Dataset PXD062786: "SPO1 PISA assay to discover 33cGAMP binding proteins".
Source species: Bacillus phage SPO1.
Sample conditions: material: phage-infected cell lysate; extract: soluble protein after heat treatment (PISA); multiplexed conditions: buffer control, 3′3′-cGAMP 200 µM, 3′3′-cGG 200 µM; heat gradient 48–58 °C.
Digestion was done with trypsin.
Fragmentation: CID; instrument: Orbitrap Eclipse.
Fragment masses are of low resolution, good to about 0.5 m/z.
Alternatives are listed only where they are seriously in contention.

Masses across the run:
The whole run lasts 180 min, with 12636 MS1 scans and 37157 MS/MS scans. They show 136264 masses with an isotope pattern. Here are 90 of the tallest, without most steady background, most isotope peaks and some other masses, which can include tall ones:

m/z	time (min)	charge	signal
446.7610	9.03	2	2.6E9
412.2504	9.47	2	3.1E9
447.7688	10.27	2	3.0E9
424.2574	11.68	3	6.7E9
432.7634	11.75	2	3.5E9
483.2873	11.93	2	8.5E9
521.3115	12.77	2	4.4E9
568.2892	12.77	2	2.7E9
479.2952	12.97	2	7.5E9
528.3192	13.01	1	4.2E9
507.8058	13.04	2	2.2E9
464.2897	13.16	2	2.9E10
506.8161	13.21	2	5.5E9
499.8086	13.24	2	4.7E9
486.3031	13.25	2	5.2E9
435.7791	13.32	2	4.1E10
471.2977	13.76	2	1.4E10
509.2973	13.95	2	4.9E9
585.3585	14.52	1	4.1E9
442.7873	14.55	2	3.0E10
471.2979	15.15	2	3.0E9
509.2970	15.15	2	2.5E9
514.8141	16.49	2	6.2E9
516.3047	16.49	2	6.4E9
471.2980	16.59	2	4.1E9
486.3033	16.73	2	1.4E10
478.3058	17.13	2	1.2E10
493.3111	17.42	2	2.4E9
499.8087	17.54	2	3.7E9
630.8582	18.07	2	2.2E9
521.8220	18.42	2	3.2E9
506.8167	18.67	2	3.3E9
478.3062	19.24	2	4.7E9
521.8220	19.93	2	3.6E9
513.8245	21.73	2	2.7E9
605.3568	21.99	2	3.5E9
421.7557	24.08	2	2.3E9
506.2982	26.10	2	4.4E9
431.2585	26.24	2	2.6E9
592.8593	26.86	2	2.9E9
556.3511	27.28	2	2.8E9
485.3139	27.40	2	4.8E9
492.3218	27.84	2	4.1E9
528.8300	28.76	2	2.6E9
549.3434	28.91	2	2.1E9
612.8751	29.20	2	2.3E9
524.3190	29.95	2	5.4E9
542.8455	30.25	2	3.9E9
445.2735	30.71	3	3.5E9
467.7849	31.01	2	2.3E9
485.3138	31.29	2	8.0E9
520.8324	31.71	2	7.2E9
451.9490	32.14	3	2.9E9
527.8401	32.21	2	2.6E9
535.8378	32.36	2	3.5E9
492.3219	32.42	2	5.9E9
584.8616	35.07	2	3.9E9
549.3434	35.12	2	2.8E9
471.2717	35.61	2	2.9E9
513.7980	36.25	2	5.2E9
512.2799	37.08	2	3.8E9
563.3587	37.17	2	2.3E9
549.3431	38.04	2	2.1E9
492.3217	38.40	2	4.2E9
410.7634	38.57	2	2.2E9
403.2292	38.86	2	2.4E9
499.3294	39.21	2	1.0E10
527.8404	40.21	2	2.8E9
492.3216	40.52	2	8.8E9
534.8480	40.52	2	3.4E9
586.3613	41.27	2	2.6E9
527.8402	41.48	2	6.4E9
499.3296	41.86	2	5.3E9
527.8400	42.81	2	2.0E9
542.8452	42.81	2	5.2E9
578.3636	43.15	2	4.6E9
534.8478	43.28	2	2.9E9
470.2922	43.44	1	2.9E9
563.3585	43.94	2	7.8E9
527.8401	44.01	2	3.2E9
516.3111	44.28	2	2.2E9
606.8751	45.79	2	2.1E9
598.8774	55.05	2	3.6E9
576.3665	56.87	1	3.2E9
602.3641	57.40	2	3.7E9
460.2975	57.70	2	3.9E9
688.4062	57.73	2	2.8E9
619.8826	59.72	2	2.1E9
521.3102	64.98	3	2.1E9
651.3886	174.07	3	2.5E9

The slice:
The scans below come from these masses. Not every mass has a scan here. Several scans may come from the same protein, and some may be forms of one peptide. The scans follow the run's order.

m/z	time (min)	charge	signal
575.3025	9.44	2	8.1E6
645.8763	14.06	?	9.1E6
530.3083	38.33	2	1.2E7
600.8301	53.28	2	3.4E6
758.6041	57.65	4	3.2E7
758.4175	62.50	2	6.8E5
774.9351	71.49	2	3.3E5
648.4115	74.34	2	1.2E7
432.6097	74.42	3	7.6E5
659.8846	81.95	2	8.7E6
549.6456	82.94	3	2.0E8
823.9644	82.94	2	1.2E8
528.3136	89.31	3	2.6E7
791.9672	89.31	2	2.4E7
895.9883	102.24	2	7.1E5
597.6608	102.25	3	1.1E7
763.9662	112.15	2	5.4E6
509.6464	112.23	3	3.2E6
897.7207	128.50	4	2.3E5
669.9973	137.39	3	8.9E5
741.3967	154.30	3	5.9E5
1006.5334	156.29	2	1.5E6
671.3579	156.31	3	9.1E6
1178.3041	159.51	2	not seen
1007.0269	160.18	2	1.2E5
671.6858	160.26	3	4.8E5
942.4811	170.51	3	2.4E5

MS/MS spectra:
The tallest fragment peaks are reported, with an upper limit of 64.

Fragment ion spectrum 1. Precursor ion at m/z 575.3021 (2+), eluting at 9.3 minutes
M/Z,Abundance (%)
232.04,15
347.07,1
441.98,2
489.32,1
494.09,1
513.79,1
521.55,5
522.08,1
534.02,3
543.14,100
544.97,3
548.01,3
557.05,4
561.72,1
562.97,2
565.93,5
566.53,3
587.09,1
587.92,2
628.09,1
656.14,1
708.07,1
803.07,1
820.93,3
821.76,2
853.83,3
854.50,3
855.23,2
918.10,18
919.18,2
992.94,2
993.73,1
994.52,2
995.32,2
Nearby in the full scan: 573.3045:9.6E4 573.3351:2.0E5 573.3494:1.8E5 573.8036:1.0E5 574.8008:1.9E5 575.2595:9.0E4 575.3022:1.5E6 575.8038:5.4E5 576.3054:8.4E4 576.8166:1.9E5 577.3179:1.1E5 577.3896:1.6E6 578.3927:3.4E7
Candidate peptides: {"(tmtpro)-HTIM(ox)N(deam)GR": "95%"}
Fragment assignments:
232.04: y_2
543.14: b_2
565.93: precursor-H2O++
918.10: b_5
919.18: b_5 13C

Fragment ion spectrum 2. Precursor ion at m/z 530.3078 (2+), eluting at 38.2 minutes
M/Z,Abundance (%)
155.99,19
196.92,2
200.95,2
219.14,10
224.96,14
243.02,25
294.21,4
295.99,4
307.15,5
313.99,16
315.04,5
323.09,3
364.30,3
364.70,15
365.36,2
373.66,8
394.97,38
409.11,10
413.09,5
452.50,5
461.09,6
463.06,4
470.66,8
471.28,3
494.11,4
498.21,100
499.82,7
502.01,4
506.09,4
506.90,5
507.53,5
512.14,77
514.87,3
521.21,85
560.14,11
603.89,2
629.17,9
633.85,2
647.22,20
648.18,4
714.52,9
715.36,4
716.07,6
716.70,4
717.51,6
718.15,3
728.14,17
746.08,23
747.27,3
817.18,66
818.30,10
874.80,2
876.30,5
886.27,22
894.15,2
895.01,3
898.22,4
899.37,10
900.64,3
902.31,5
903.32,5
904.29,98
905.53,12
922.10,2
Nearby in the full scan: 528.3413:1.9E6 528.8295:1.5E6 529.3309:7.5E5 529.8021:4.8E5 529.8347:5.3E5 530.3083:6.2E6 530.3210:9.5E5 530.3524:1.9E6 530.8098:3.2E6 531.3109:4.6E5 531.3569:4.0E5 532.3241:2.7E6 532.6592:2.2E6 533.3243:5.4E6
Candidate peptides: {"(tmtpro)-GVVSVASH": "99%"}
Fragment assignments:
155.99: y_1
224.96: y_2-H2O
243.02: y_2
295.99: y_3-H2O
313.99: y_3
413.09: y_4
461.09: b_2
521.21: precursor-H2O++
560.14: b_3
629.17: b_4-H2O
647.22: b_4
648.18: b_4 13C
728.14: b_5-H2O
746.08: b_5
747.27: b_5 13C
817.18: b_6
818.30: b_6 13C
886.27: b_7-H2O
904.29: b_7

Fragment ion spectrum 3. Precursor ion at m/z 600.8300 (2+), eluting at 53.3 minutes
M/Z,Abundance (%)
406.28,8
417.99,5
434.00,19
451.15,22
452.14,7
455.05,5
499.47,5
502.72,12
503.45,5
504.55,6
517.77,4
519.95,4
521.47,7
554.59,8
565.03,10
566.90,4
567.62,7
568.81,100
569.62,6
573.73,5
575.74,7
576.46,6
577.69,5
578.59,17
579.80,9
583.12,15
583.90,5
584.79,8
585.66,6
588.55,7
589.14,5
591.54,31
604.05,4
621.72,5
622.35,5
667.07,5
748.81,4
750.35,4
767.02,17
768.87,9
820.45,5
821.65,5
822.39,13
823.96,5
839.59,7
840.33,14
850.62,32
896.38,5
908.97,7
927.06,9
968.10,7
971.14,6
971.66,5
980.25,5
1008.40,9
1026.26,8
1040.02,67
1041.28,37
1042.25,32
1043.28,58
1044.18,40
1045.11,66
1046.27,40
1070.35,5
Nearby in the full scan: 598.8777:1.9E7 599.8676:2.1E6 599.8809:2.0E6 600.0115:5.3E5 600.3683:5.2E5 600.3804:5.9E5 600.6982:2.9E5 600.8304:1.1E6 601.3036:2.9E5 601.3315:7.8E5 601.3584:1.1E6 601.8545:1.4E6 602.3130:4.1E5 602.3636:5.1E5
Candidate peptides: {"(tmtpro)-ESTFASVR": "65%", "another sequence or form": "35%"}
Fragment assignments:
406.28: a_1
434.00: b_1
591.54: precursor-H2O++
604.05: b_3-H2O
767.02: y_7
822.39: b_5-H2O
840.33: b_5
927.06: b_6
1008.40: b_7-H2O
1026.26: b_7

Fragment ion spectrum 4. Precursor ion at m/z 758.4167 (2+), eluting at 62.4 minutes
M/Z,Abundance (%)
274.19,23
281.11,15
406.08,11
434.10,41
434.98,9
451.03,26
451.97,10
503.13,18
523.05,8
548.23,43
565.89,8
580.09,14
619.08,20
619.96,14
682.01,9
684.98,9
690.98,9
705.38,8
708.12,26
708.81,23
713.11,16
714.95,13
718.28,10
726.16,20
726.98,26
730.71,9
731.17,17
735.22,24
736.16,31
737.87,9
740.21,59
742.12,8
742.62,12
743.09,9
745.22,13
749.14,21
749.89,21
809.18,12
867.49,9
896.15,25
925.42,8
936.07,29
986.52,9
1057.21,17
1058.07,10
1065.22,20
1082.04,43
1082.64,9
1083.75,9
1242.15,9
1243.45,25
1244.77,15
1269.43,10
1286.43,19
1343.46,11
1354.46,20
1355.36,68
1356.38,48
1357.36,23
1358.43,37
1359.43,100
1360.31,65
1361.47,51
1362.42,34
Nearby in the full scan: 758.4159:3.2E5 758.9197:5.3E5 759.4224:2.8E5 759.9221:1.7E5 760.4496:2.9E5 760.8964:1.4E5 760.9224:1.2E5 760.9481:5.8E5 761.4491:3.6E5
Candidate peptides: {"(tmtpro)-EWSTQEK(tmtpro)": "80%", "another sequence or form": "20%"}
Fragment assignments:
406.08: a_1
434.10: b_1
434.98: b_1 13C
451.03: y_1
451.97: y_1 13C
580.09: y_2
708.12: y_3
749.14: precursor-H2O++
809.18: y_4
896.15: y_5
936.07: b_5
1065.22: b_6

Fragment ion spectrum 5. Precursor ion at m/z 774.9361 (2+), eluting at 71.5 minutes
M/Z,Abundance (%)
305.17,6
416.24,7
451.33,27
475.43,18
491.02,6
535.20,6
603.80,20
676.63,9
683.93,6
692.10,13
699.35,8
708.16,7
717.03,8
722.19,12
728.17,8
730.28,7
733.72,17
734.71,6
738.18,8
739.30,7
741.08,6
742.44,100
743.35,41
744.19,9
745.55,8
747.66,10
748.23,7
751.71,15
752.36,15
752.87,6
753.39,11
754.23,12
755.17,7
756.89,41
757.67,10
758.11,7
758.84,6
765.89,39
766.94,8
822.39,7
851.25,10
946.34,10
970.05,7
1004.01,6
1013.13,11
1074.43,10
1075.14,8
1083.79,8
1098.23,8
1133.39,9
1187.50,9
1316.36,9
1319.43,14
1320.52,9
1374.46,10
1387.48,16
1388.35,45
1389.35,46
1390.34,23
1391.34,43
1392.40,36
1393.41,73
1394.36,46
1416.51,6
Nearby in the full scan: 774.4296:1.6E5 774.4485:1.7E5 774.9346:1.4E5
Candidate peptides: {"(tmtpro)-GIQNSSIEQIR": "90%"}
Fragment assignments:
416.24: y_3
475.43: b_2
699.35: b_4-H2O
745.55: y_6
765.89: precursor-H2O++
946.34: y_8
1074.43: y_9
1187.50: y_10

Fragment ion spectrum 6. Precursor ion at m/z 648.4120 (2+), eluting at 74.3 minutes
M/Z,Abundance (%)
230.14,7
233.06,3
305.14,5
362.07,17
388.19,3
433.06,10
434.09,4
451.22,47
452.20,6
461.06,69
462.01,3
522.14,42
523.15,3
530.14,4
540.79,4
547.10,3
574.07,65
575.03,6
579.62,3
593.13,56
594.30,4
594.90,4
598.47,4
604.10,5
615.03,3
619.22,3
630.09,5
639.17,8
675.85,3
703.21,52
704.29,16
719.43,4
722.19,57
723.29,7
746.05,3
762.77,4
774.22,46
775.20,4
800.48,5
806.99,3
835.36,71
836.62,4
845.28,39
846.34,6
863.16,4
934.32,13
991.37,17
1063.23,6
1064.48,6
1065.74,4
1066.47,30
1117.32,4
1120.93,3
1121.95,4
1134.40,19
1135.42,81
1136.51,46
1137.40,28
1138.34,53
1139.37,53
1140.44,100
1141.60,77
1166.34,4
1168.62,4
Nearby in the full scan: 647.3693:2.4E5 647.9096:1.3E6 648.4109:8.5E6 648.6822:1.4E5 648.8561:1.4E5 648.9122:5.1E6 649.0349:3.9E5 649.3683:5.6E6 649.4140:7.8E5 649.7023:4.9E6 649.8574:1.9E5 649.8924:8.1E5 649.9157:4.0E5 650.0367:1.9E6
Candidate peptides: {"(tmtpro)-GVIEAAK(tmtpro)": "99%"}
Fragment assignments:
362.07: b_1
433.06: a_2 or y_1-H2O
451.22: y_1
452.20: y_1 13C
461.06: b_2
462.01: b_2 13C
522.14: y_2
523.15: y_2 13C
574.07: b_3
575.03: b_3 13C
593.13: y_3
594.30: y_3 13C
639.17: precursor-H2O++
703.21: b_4
704.29: b_4 13C
722.19: y_4
723.29: y_4 13C
774.22: b_5
775.20: b_5 13C
835.36: y_5
845.28: b_6
846.34: b_6 13C
934.32: y_6

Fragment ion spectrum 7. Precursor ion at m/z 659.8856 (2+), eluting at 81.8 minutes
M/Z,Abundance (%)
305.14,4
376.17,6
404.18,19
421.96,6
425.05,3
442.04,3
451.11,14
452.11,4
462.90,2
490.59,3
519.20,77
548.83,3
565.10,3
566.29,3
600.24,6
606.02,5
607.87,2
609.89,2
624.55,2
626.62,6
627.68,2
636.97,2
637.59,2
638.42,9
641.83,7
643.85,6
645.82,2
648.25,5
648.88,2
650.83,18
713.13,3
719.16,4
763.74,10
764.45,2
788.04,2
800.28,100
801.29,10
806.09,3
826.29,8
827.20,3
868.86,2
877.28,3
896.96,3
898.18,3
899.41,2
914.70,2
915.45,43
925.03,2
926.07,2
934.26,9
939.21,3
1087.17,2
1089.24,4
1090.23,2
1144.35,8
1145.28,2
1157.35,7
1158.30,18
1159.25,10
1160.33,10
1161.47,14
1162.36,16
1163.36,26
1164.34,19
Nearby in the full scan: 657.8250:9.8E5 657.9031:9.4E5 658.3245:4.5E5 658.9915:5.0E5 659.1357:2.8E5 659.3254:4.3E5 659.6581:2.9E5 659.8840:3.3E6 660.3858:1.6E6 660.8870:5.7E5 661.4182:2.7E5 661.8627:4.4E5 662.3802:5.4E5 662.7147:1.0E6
Candidate peptides: {"(tmtpro)-VN(deam)SISAGPIR": "99%"}
Fragment assignments:
376.17: a_1
404.18: b_1
442.04: y_4
519.20: b_2
600.24: y_6
650.83: precursor-H2O++
800.28: y_8
801.29: y_8 13C
877.28: b_6
915.45: y_9
934.26: b_7
1144.35: b_9
1145.28: b_9 13C

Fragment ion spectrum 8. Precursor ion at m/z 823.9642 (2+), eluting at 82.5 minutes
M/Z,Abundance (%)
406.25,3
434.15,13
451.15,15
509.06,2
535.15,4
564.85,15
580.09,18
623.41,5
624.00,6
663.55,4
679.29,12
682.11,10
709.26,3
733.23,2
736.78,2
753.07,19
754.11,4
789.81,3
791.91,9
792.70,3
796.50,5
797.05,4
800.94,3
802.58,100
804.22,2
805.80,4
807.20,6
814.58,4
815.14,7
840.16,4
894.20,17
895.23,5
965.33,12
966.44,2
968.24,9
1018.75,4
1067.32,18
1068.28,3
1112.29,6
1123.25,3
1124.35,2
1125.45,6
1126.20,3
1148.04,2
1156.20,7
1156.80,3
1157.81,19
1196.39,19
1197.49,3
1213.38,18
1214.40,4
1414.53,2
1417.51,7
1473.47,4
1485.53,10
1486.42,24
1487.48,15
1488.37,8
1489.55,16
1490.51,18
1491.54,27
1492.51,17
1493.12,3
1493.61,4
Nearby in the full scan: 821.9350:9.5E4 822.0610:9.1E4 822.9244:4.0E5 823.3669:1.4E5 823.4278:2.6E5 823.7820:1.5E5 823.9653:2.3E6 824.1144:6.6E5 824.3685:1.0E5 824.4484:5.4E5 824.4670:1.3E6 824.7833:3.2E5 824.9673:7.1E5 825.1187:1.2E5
Candidate peptides: {"(tmtpro)-ETFASQVEK(tmtpro)": "99%"}
Fragment assignments:
434.15: b_1 or y_1-NH3
451.15: y_1
535.15: b_2
580.09: y_2
679.29: y_3
682.11: b_3
753.07: b_4
754.11: b_4 13C
807.20: y_4
840.16: b_5
894.20: y_5
895.23: y_5 13C
965.33: y_6
966.44: y_6 13C
968.24: b_6
1067.32: b_7
1068.28: b_7 13C
1196.39: b_8
1197.49: b_8 13C
1213.38: y_8
1214.40: y_8 13C

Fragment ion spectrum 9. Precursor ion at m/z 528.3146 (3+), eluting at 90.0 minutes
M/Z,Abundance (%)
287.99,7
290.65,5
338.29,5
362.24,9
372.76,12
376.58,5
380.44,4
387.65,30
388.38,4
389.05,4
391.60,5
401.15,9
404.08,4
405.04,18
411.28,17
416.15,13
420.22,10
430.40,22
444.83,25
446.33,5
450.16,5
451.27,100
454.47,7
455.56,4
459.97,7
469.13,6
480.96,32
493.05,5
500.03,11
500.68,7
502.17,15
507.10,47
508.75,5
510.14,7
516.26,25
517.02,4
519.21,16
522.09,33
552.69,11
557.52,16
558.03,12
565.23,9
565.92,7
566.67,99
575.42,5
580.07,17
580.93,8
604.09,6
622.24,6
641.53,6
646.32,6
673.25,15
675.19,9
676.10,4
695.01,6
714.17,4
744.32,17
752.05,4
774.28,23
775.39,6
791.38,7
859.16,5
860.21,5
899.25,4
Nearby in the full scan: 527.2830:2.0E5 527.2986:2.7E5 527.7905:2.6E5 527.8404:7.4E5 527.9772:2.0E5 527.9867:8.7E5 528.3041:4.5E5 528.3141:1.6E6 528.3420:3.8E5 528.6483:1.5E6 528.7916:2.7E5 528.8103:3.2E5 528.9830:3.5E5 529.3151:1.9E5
Candidate peptides: {"(tmtpro)-VVGIAGSDEK(tmtpro)": "99%"}
Fragment assignments:
372.76: b_5++
401.15: b_6++
404.08: b_1
411.28: y_5-H2O++
420.22: y_5++
444.83: b_7++
451.27: y_1
502.17: b_8++
522.09: precursor-H2O+++
566.67: b_9++
580.07: y_2
580.93: y_2 13C
673.25: b_4
744.32: b_5

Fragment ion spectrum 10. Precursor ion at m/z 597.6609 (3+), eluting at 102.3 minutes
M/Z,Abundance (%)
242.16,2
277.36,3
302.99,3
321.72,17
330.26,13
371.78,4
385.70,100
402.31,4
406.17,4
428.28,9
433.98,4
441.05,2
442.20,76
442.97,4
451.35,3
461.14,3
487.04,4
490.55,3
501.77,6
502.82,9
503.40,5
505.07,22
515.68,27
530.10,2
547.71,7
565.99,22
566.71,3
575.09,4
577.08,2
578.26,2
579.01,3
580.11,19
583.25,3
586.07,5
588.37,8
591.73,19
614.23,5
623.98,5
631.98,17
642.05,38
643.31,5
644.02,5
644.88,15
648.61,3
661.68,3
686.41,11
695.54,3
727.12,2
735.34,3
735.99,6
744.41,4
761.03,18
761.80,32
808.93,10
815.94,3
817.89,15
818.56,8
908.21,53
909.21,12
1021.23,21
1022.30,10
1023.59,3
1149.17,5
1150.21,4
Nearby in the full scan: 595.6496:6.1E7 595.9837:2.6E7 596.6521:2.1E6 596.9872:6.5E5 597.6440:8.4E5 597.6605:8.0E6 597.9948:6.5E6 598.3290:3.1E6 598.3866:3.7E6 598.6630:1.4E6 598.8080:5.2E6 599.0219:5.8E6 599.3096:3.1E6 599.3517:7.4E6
Candidate peptides: {"(tmtpro)-TVHQLFEETVQR": "99%"}
Fragment assignments:
302.99: y_2
321.72: b_3++
385.70: b_4++
406.17: b_1
442.20: b_5++
487.04: b_2-H2O
502.82: y_4
505.07: b_2
515.68: b_6++
565.99: y_9-H2O++
575.09: y_9++
580.11: b_7++
591.73: precursor-H2O+++
631.98: y_5
642.05: b_3
644.88: b_8++
761.03: y_6
808.93: b_11++
908.21: y_7
909.21: y_7 13C
1021.23: y_8
1022.30: y_8 13C
1149.17: y_9
1150.21: y_9 13C

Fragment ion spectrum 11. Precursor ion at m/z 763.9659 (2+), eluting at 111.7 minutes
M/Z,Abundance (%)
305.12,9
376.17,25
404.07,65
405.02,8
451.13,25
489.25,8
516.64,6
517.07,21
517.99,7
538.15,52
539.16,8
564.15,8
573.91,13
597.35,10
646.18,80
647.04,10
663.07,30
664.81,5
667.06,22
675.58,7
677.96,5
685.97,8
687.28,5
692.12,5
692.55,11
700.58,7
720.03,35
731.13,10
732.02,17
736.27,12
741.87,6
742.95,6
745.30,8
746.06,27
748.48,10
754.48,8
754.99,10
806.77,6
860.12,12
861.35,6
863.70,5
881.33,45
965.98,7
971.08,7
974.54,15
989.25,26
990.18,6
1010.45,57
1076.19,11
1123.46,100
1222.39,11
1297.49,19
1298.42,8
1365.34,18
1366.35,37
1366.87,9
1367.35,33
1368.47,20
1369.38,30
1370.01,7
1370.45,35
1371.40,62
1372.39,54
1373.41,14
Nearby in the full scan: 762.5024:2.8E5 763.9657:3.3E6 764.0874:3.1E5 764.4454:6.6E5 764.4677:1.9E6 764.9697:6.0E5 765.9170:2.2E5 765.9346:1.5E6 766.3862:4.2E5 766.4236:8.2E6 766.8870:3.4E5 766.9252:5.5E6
Candidate peptides: {"(tmtpro)-VIEITESK(tmtpro)": "98%"}
Fragment assignments:
376.17: a_1
404.07: b_1
405.02: b_1 13C
451.13: y_1
489.25: a_2
517.07: b_2
517.99: b_2 13C
538.15: y_2
539.16: y_2 13C
646.18: b_3
647.04: b_3 13C
667.06: y_3
754.99: precursor-H2O++
881.33: y_5
989.25: b_6
990.18: b_6 13C
1010.45: y_6
1123.46: y_7

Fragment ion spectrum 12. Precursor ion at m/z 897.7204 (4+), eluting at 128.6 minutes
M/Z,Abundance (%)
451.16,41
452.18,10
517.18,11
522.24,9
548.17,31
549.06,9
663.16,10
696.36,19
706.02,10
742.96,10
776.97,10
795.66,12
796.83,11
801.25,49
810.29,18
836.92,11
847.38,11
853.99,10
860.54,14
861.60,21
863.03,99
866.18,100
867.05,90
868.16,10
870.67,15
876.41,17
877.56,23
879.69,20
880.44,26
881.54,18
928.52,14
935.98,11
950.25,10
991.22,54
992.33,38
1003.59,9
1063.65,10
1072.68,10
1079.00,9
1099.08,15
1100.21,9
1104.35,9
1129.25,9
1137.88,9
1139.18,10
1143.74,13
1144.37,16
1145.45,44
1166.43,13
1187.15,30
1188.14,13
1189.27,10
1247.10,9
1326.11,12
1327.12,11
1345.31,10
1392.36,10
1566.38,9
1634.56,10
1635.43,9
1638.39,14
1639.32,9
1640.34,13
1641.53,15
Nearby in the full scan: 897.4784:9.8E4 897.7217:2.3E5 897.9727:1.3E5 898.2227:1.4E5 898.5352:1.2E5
Candidate peptides: {"(tmtpro)-LEDDVDPNETTGQHLK(tmtpro)PAEFYEK(tmtpro)": "99%"}
Fragment assignments:
451.16: y_1
452.18: y_1 13C
795.66: b_12++
801.25: b_16+++
810.29: y_8++
876.41: b_5
928.52: b_14++
991.22: b_6
992.33: b_6 13C
1003.59: b_21+++
1129.25: y_14++

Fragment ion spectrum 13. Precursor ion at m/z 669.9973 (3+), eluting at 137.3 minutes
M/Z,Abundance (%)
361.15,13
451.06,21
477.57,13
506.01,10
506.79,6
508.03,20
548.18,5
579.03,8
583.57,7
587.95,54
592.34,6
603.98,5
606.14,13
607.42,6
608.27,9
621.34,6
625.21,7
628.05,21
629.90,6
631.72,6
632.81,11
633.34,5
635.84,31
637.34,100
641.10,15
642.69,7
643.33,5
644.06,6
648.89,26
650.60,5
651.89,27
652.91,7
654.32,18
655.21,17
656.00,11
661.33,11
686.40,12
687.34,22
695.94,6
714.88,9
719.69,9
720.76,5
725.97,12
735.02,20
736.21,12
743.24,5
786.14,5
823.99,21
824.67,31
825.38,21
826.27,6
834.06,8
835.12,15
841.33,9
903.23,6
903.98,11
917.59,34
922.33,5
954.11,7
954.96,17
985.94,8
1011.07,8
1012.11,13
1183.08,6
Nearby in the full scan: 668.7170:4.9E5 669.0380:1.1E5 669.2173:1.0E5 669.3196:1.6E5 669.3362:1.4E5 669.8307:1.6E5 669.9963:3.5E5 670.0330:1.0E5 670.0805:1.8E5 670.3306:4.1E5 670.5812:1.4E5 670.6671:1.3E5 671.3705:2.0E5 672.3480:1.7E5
Candidate peptides: {"(tmtpro)-EEYVEGYVVQM(ox)WR": "99%"}
Source protein: Putative gene 60 protein (60, O48414)
Fragment assignments:
361.15: y_2
506.01: b_6++
508.03: y_3
587.95: b_7++
592.34: y_9++
632.81: y_10-H2O++
635.84: y_4
637.34: b_8++
687.34: b_9++
735.02: y_5
736.21: y_5 13C
824.67: b_11++
825.38: b_4
826.27: b_4 13C
917.59: b_12++

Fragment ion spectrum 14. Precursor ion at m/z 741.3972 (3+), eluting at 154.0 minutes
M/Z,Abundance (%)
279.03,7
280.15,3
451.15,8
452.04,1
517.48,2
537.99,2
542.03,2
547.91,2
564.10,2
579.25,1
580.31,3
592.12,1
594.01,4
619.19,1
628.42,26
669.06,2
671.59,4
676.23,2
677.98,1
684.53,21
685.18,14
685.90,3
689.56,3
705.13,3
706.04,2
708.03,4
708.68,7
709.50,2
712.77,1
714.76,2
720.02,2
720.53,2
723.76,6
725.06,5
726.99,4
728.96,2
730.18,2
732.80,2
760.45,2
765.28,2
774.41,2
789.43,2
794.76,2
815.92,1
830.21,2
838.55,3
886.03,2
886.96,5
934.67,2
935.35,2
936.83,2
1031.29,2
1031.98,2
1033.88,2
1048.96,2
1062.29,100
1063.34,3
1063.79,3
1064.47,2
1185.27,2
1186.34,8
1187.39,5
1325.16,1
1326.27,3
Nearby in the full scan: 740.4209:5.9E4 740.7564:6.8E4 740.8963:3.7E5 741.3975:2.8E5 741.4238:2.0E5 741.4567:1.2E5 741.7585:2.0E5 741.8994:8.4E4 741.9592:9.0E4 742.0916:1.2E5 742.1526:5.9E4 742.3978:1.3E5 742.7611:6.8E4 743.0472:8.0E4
Candidate peptides: unidentified

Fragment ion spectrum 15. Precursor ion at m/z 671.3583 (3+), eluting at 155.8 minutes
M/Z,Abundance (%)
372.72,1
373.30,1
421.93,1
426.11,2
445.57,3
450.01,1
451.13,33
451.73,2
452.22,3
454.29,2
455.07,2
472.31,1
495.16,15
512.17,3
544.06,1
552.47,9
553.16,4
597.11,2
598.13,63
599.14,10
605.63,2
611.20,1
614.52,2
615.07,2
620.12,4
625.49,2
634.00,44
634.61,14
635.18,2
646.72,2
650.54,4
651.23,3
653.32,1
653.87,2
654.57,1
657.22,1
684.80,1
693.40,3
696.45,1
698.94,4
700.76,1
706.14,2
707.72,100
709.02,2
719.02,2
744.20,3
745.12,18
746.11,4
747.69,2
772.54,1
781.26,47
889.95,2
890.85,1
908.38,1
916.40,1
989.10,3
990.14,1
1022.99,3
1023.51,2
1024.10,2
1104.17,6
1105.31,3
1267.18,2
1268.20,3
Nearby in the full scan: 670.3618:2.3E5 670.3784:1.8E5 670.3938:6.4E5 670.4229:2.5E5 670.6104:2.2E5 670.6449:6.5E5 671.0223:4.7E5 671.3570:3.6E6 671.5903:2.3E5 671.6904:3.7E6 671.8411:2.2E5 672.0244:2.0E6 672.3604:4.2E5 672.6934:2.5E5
Candidate peptides: {"(tmtpro)-EGEVNGVDYFFK(tmtpro)": "99%"}
Fragment assignments:
451.13: y_1
495.16: b_7++
512.17: y_5++
552.47: b_8++ or y_6-H2O++
598.13: y_2
599.14: y_2 13C
620.12: b_3
634.00: b_9++
707.72: b_10++
745.12: y_3
746.11: y_3 13C
781.26: b_11++
989.10: b_7
990.14: b_7 13C
1104.17: b_8
1105.31: b_8 13C

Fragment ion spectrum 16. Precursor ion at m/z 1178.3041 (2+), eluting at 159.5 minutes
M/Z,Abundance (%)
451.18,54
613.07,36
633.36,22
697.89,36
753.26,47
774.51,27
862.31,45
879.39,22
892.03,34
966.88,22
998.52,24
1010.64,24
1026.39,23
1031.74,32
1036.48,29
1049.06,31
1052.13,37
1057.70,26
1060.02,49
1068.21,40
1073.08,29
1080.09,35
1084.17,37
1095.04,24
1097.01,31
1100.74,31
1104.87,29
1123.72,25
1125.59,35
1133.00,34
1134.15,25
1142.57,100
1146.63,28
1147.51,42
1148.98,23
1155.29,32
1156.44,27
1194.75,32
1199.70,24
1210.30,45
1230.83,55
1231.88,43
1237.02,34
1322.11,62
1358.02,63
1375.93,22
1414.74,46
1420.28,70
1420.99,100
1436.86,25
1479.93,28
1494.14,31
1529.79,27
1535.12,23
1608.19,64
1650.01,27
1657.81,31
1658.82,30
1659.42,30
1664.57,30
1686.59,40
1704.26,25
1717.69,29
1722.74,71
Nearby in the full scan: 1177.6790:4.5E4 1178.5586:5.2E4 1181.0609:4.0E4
Candidate peptides: no confident match

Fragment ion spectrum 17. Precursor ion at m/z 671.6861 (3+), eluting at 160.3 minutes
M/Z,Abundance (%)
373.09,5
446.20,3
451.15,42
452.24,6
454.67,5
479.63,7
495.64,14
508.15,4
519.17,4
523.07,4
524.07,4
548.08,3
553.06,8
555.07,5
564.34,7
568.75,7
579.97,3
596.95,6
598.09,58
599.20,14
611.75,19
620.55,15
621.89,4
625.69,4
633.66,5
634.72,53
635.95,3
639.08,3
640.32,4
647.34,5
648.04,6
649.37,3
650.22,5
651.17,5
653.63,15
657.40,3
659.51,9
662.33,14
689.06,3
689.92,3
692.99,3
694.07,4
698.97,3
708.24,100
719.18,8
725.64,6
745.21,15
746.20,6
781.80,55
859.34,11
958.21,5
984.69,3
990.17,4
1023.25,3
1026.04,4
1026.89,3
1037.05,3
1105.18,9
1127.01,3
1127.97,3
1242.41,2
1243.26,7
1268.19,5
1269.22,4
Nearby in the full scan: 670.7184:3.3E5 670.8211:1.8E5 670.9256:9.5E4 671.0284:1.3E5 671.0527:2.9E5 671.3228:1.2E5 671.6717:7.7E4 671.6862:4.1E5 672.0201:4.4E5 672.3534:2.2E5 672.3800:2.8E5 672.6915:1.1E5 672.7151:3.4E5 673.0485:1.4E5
Relative to scan 15, the neutral mass is about 0.98 Da heavier. Recurring here: scan 15's b_7++, y_1, y_2 and y_3.
Candidate peptides: {"(tmtpro)-EGEVN(deam)GVDYFFK(tmtpro)": "95%"}
Fragment assignments:
451.15: y_1
452.24: y_1 13C
495.64: b_7++
598.09: y_2
599.20: y_2 13C
634.72: b_9++
708.24: b_10++
719.18: b_4
745.21: y_3
746.20: y_3 13C
781.80: b_11++
990.17: b_7
1023.25: y_5
1105.18: b_8

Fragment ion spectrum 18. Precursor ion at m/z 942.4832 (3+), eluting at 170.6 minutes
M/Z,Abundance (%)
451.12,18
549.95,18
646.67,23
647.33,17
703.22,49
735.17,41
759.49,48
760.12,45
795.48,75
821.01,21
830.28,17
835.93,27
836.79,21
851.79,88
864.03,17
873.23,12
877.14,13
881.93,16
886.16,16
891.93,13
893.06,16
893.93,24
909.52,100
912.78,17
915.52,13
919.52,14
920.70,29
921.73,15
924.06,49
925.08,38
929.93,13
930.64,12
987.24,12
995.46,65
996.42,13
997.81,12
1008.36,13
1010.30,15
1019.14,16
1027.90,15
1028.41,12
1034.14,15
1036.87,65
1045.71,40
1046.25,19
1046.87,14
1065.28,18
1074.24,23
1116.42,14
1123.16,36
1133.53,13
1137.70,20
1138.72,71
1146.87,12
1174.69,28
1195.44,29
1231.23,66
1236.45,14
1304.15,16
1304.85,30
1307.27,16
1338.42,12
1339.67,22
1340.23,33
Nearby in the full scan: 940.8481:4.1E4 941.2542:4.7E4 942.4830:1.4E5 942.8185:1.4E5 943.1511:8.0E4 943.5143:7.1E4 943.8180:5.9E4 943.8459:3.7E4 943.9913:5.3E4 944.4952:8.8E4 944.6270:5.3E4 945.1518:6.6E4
Candidate peptides: {"(tmtpro)-EVPEAPHEVLLALDATTGQNAM(ox)AQ": "99%"}
Fragment assignments:
549.95: y_5
646.67: b_9++
703.22: b_10++
735.17: y_7
760.12: b_11++
795.48: b_12++
830.28: b_5
851.79: b_13++
909.52: b_14++
995.46: b_16++
1008.36: y_10
1034.14: y_20++
1036.87: b_17-H2O++
1045.71: b_17++
1123.16: y_11
1138.72: b_19++
1146.87: y_22++
1195.44: b_20++
1231.23: b_21++
1236.45: y_12
1304.85: b_22++
1307.27: y_13
1340.23: b_23++

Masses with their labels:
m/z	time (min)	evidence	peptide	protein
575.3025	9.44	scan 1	(tmtpro)-HTIM(ox)N(deam)GR	-
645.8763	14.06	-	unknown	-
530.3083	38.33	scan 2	(tmtpro)-GVVSVASH	-
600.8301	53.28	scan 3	(tmtpro)-ESTFASVR (uncertain)	-
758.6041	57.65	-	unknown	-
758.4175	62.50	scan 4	(tmtpro)-EWSTQEK(tmtpro) (uncertain)	-
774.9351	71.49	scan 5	(tmtpro)-GIQNSSIEQIR	-
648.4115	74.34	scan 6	(tmtpro)-GVIEAAK(tmtpro)	-
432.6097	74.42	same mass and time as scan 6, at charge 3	(tmtpro)-GVIEAAK(tmtpro)	-
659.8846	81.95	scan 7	(tmtpro)-VN(deam)SISAGPIR	-
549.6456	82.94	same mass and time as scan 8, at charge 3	(tmtpro)-ETFASQVEK(tmtpro)	-
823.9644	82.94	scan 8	(tmtpro)-ETFASQVEK(tmtpro)	-
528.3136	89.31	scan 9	(tmtpro)-VVGIAGSDEK(tmtpro)	-
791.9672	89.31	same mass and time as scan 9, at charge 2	(tmtpro)-VVGIAGSDEK(tmtpro)	-
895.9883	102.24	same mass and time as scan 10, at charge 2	(tmtpro)-TVHQLFEETVQR	-
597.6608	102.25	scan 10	(tmtpro)-TVHQLFEETVQR	-
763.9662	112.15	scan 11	(tmtpro)-VIEITESK(tmtpro)	-
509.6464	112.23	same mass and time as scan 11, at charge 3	(tmtpro)-VIEITESK(tmtpro)	-
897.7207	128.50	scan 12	(tmtpro)-LEDDVDPNETTGQHLK(tmtpro)PAEFYEK(tmtpro)	-
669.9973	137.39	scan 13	(tmtpro)-EEYVEGYVVQM(ox)WR	Putative gene 60 protein (O48414)
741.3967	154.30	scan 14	unknown	-
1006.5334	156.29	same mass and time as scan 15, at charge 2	(tmtpro)-EGEVNGVDYFFK(tmtpro)	-
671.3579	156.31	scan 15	(tmtpro)-EGEVNGVDYFFK(tmtpro)	-
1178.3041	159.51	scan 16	unknown	-
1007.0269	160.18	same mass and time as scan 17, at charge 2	(tmtpro)-EGEVN(deam)GVDYFFK(tmtpro)	-
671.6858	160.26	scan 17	(tmtpro)-EGEVN(deam)GVDYFFK(tmtpro)	-
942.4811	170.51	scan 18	(tmtpro)-EVPEAPHEVLLALDATTGQNAM(ox)AQ	-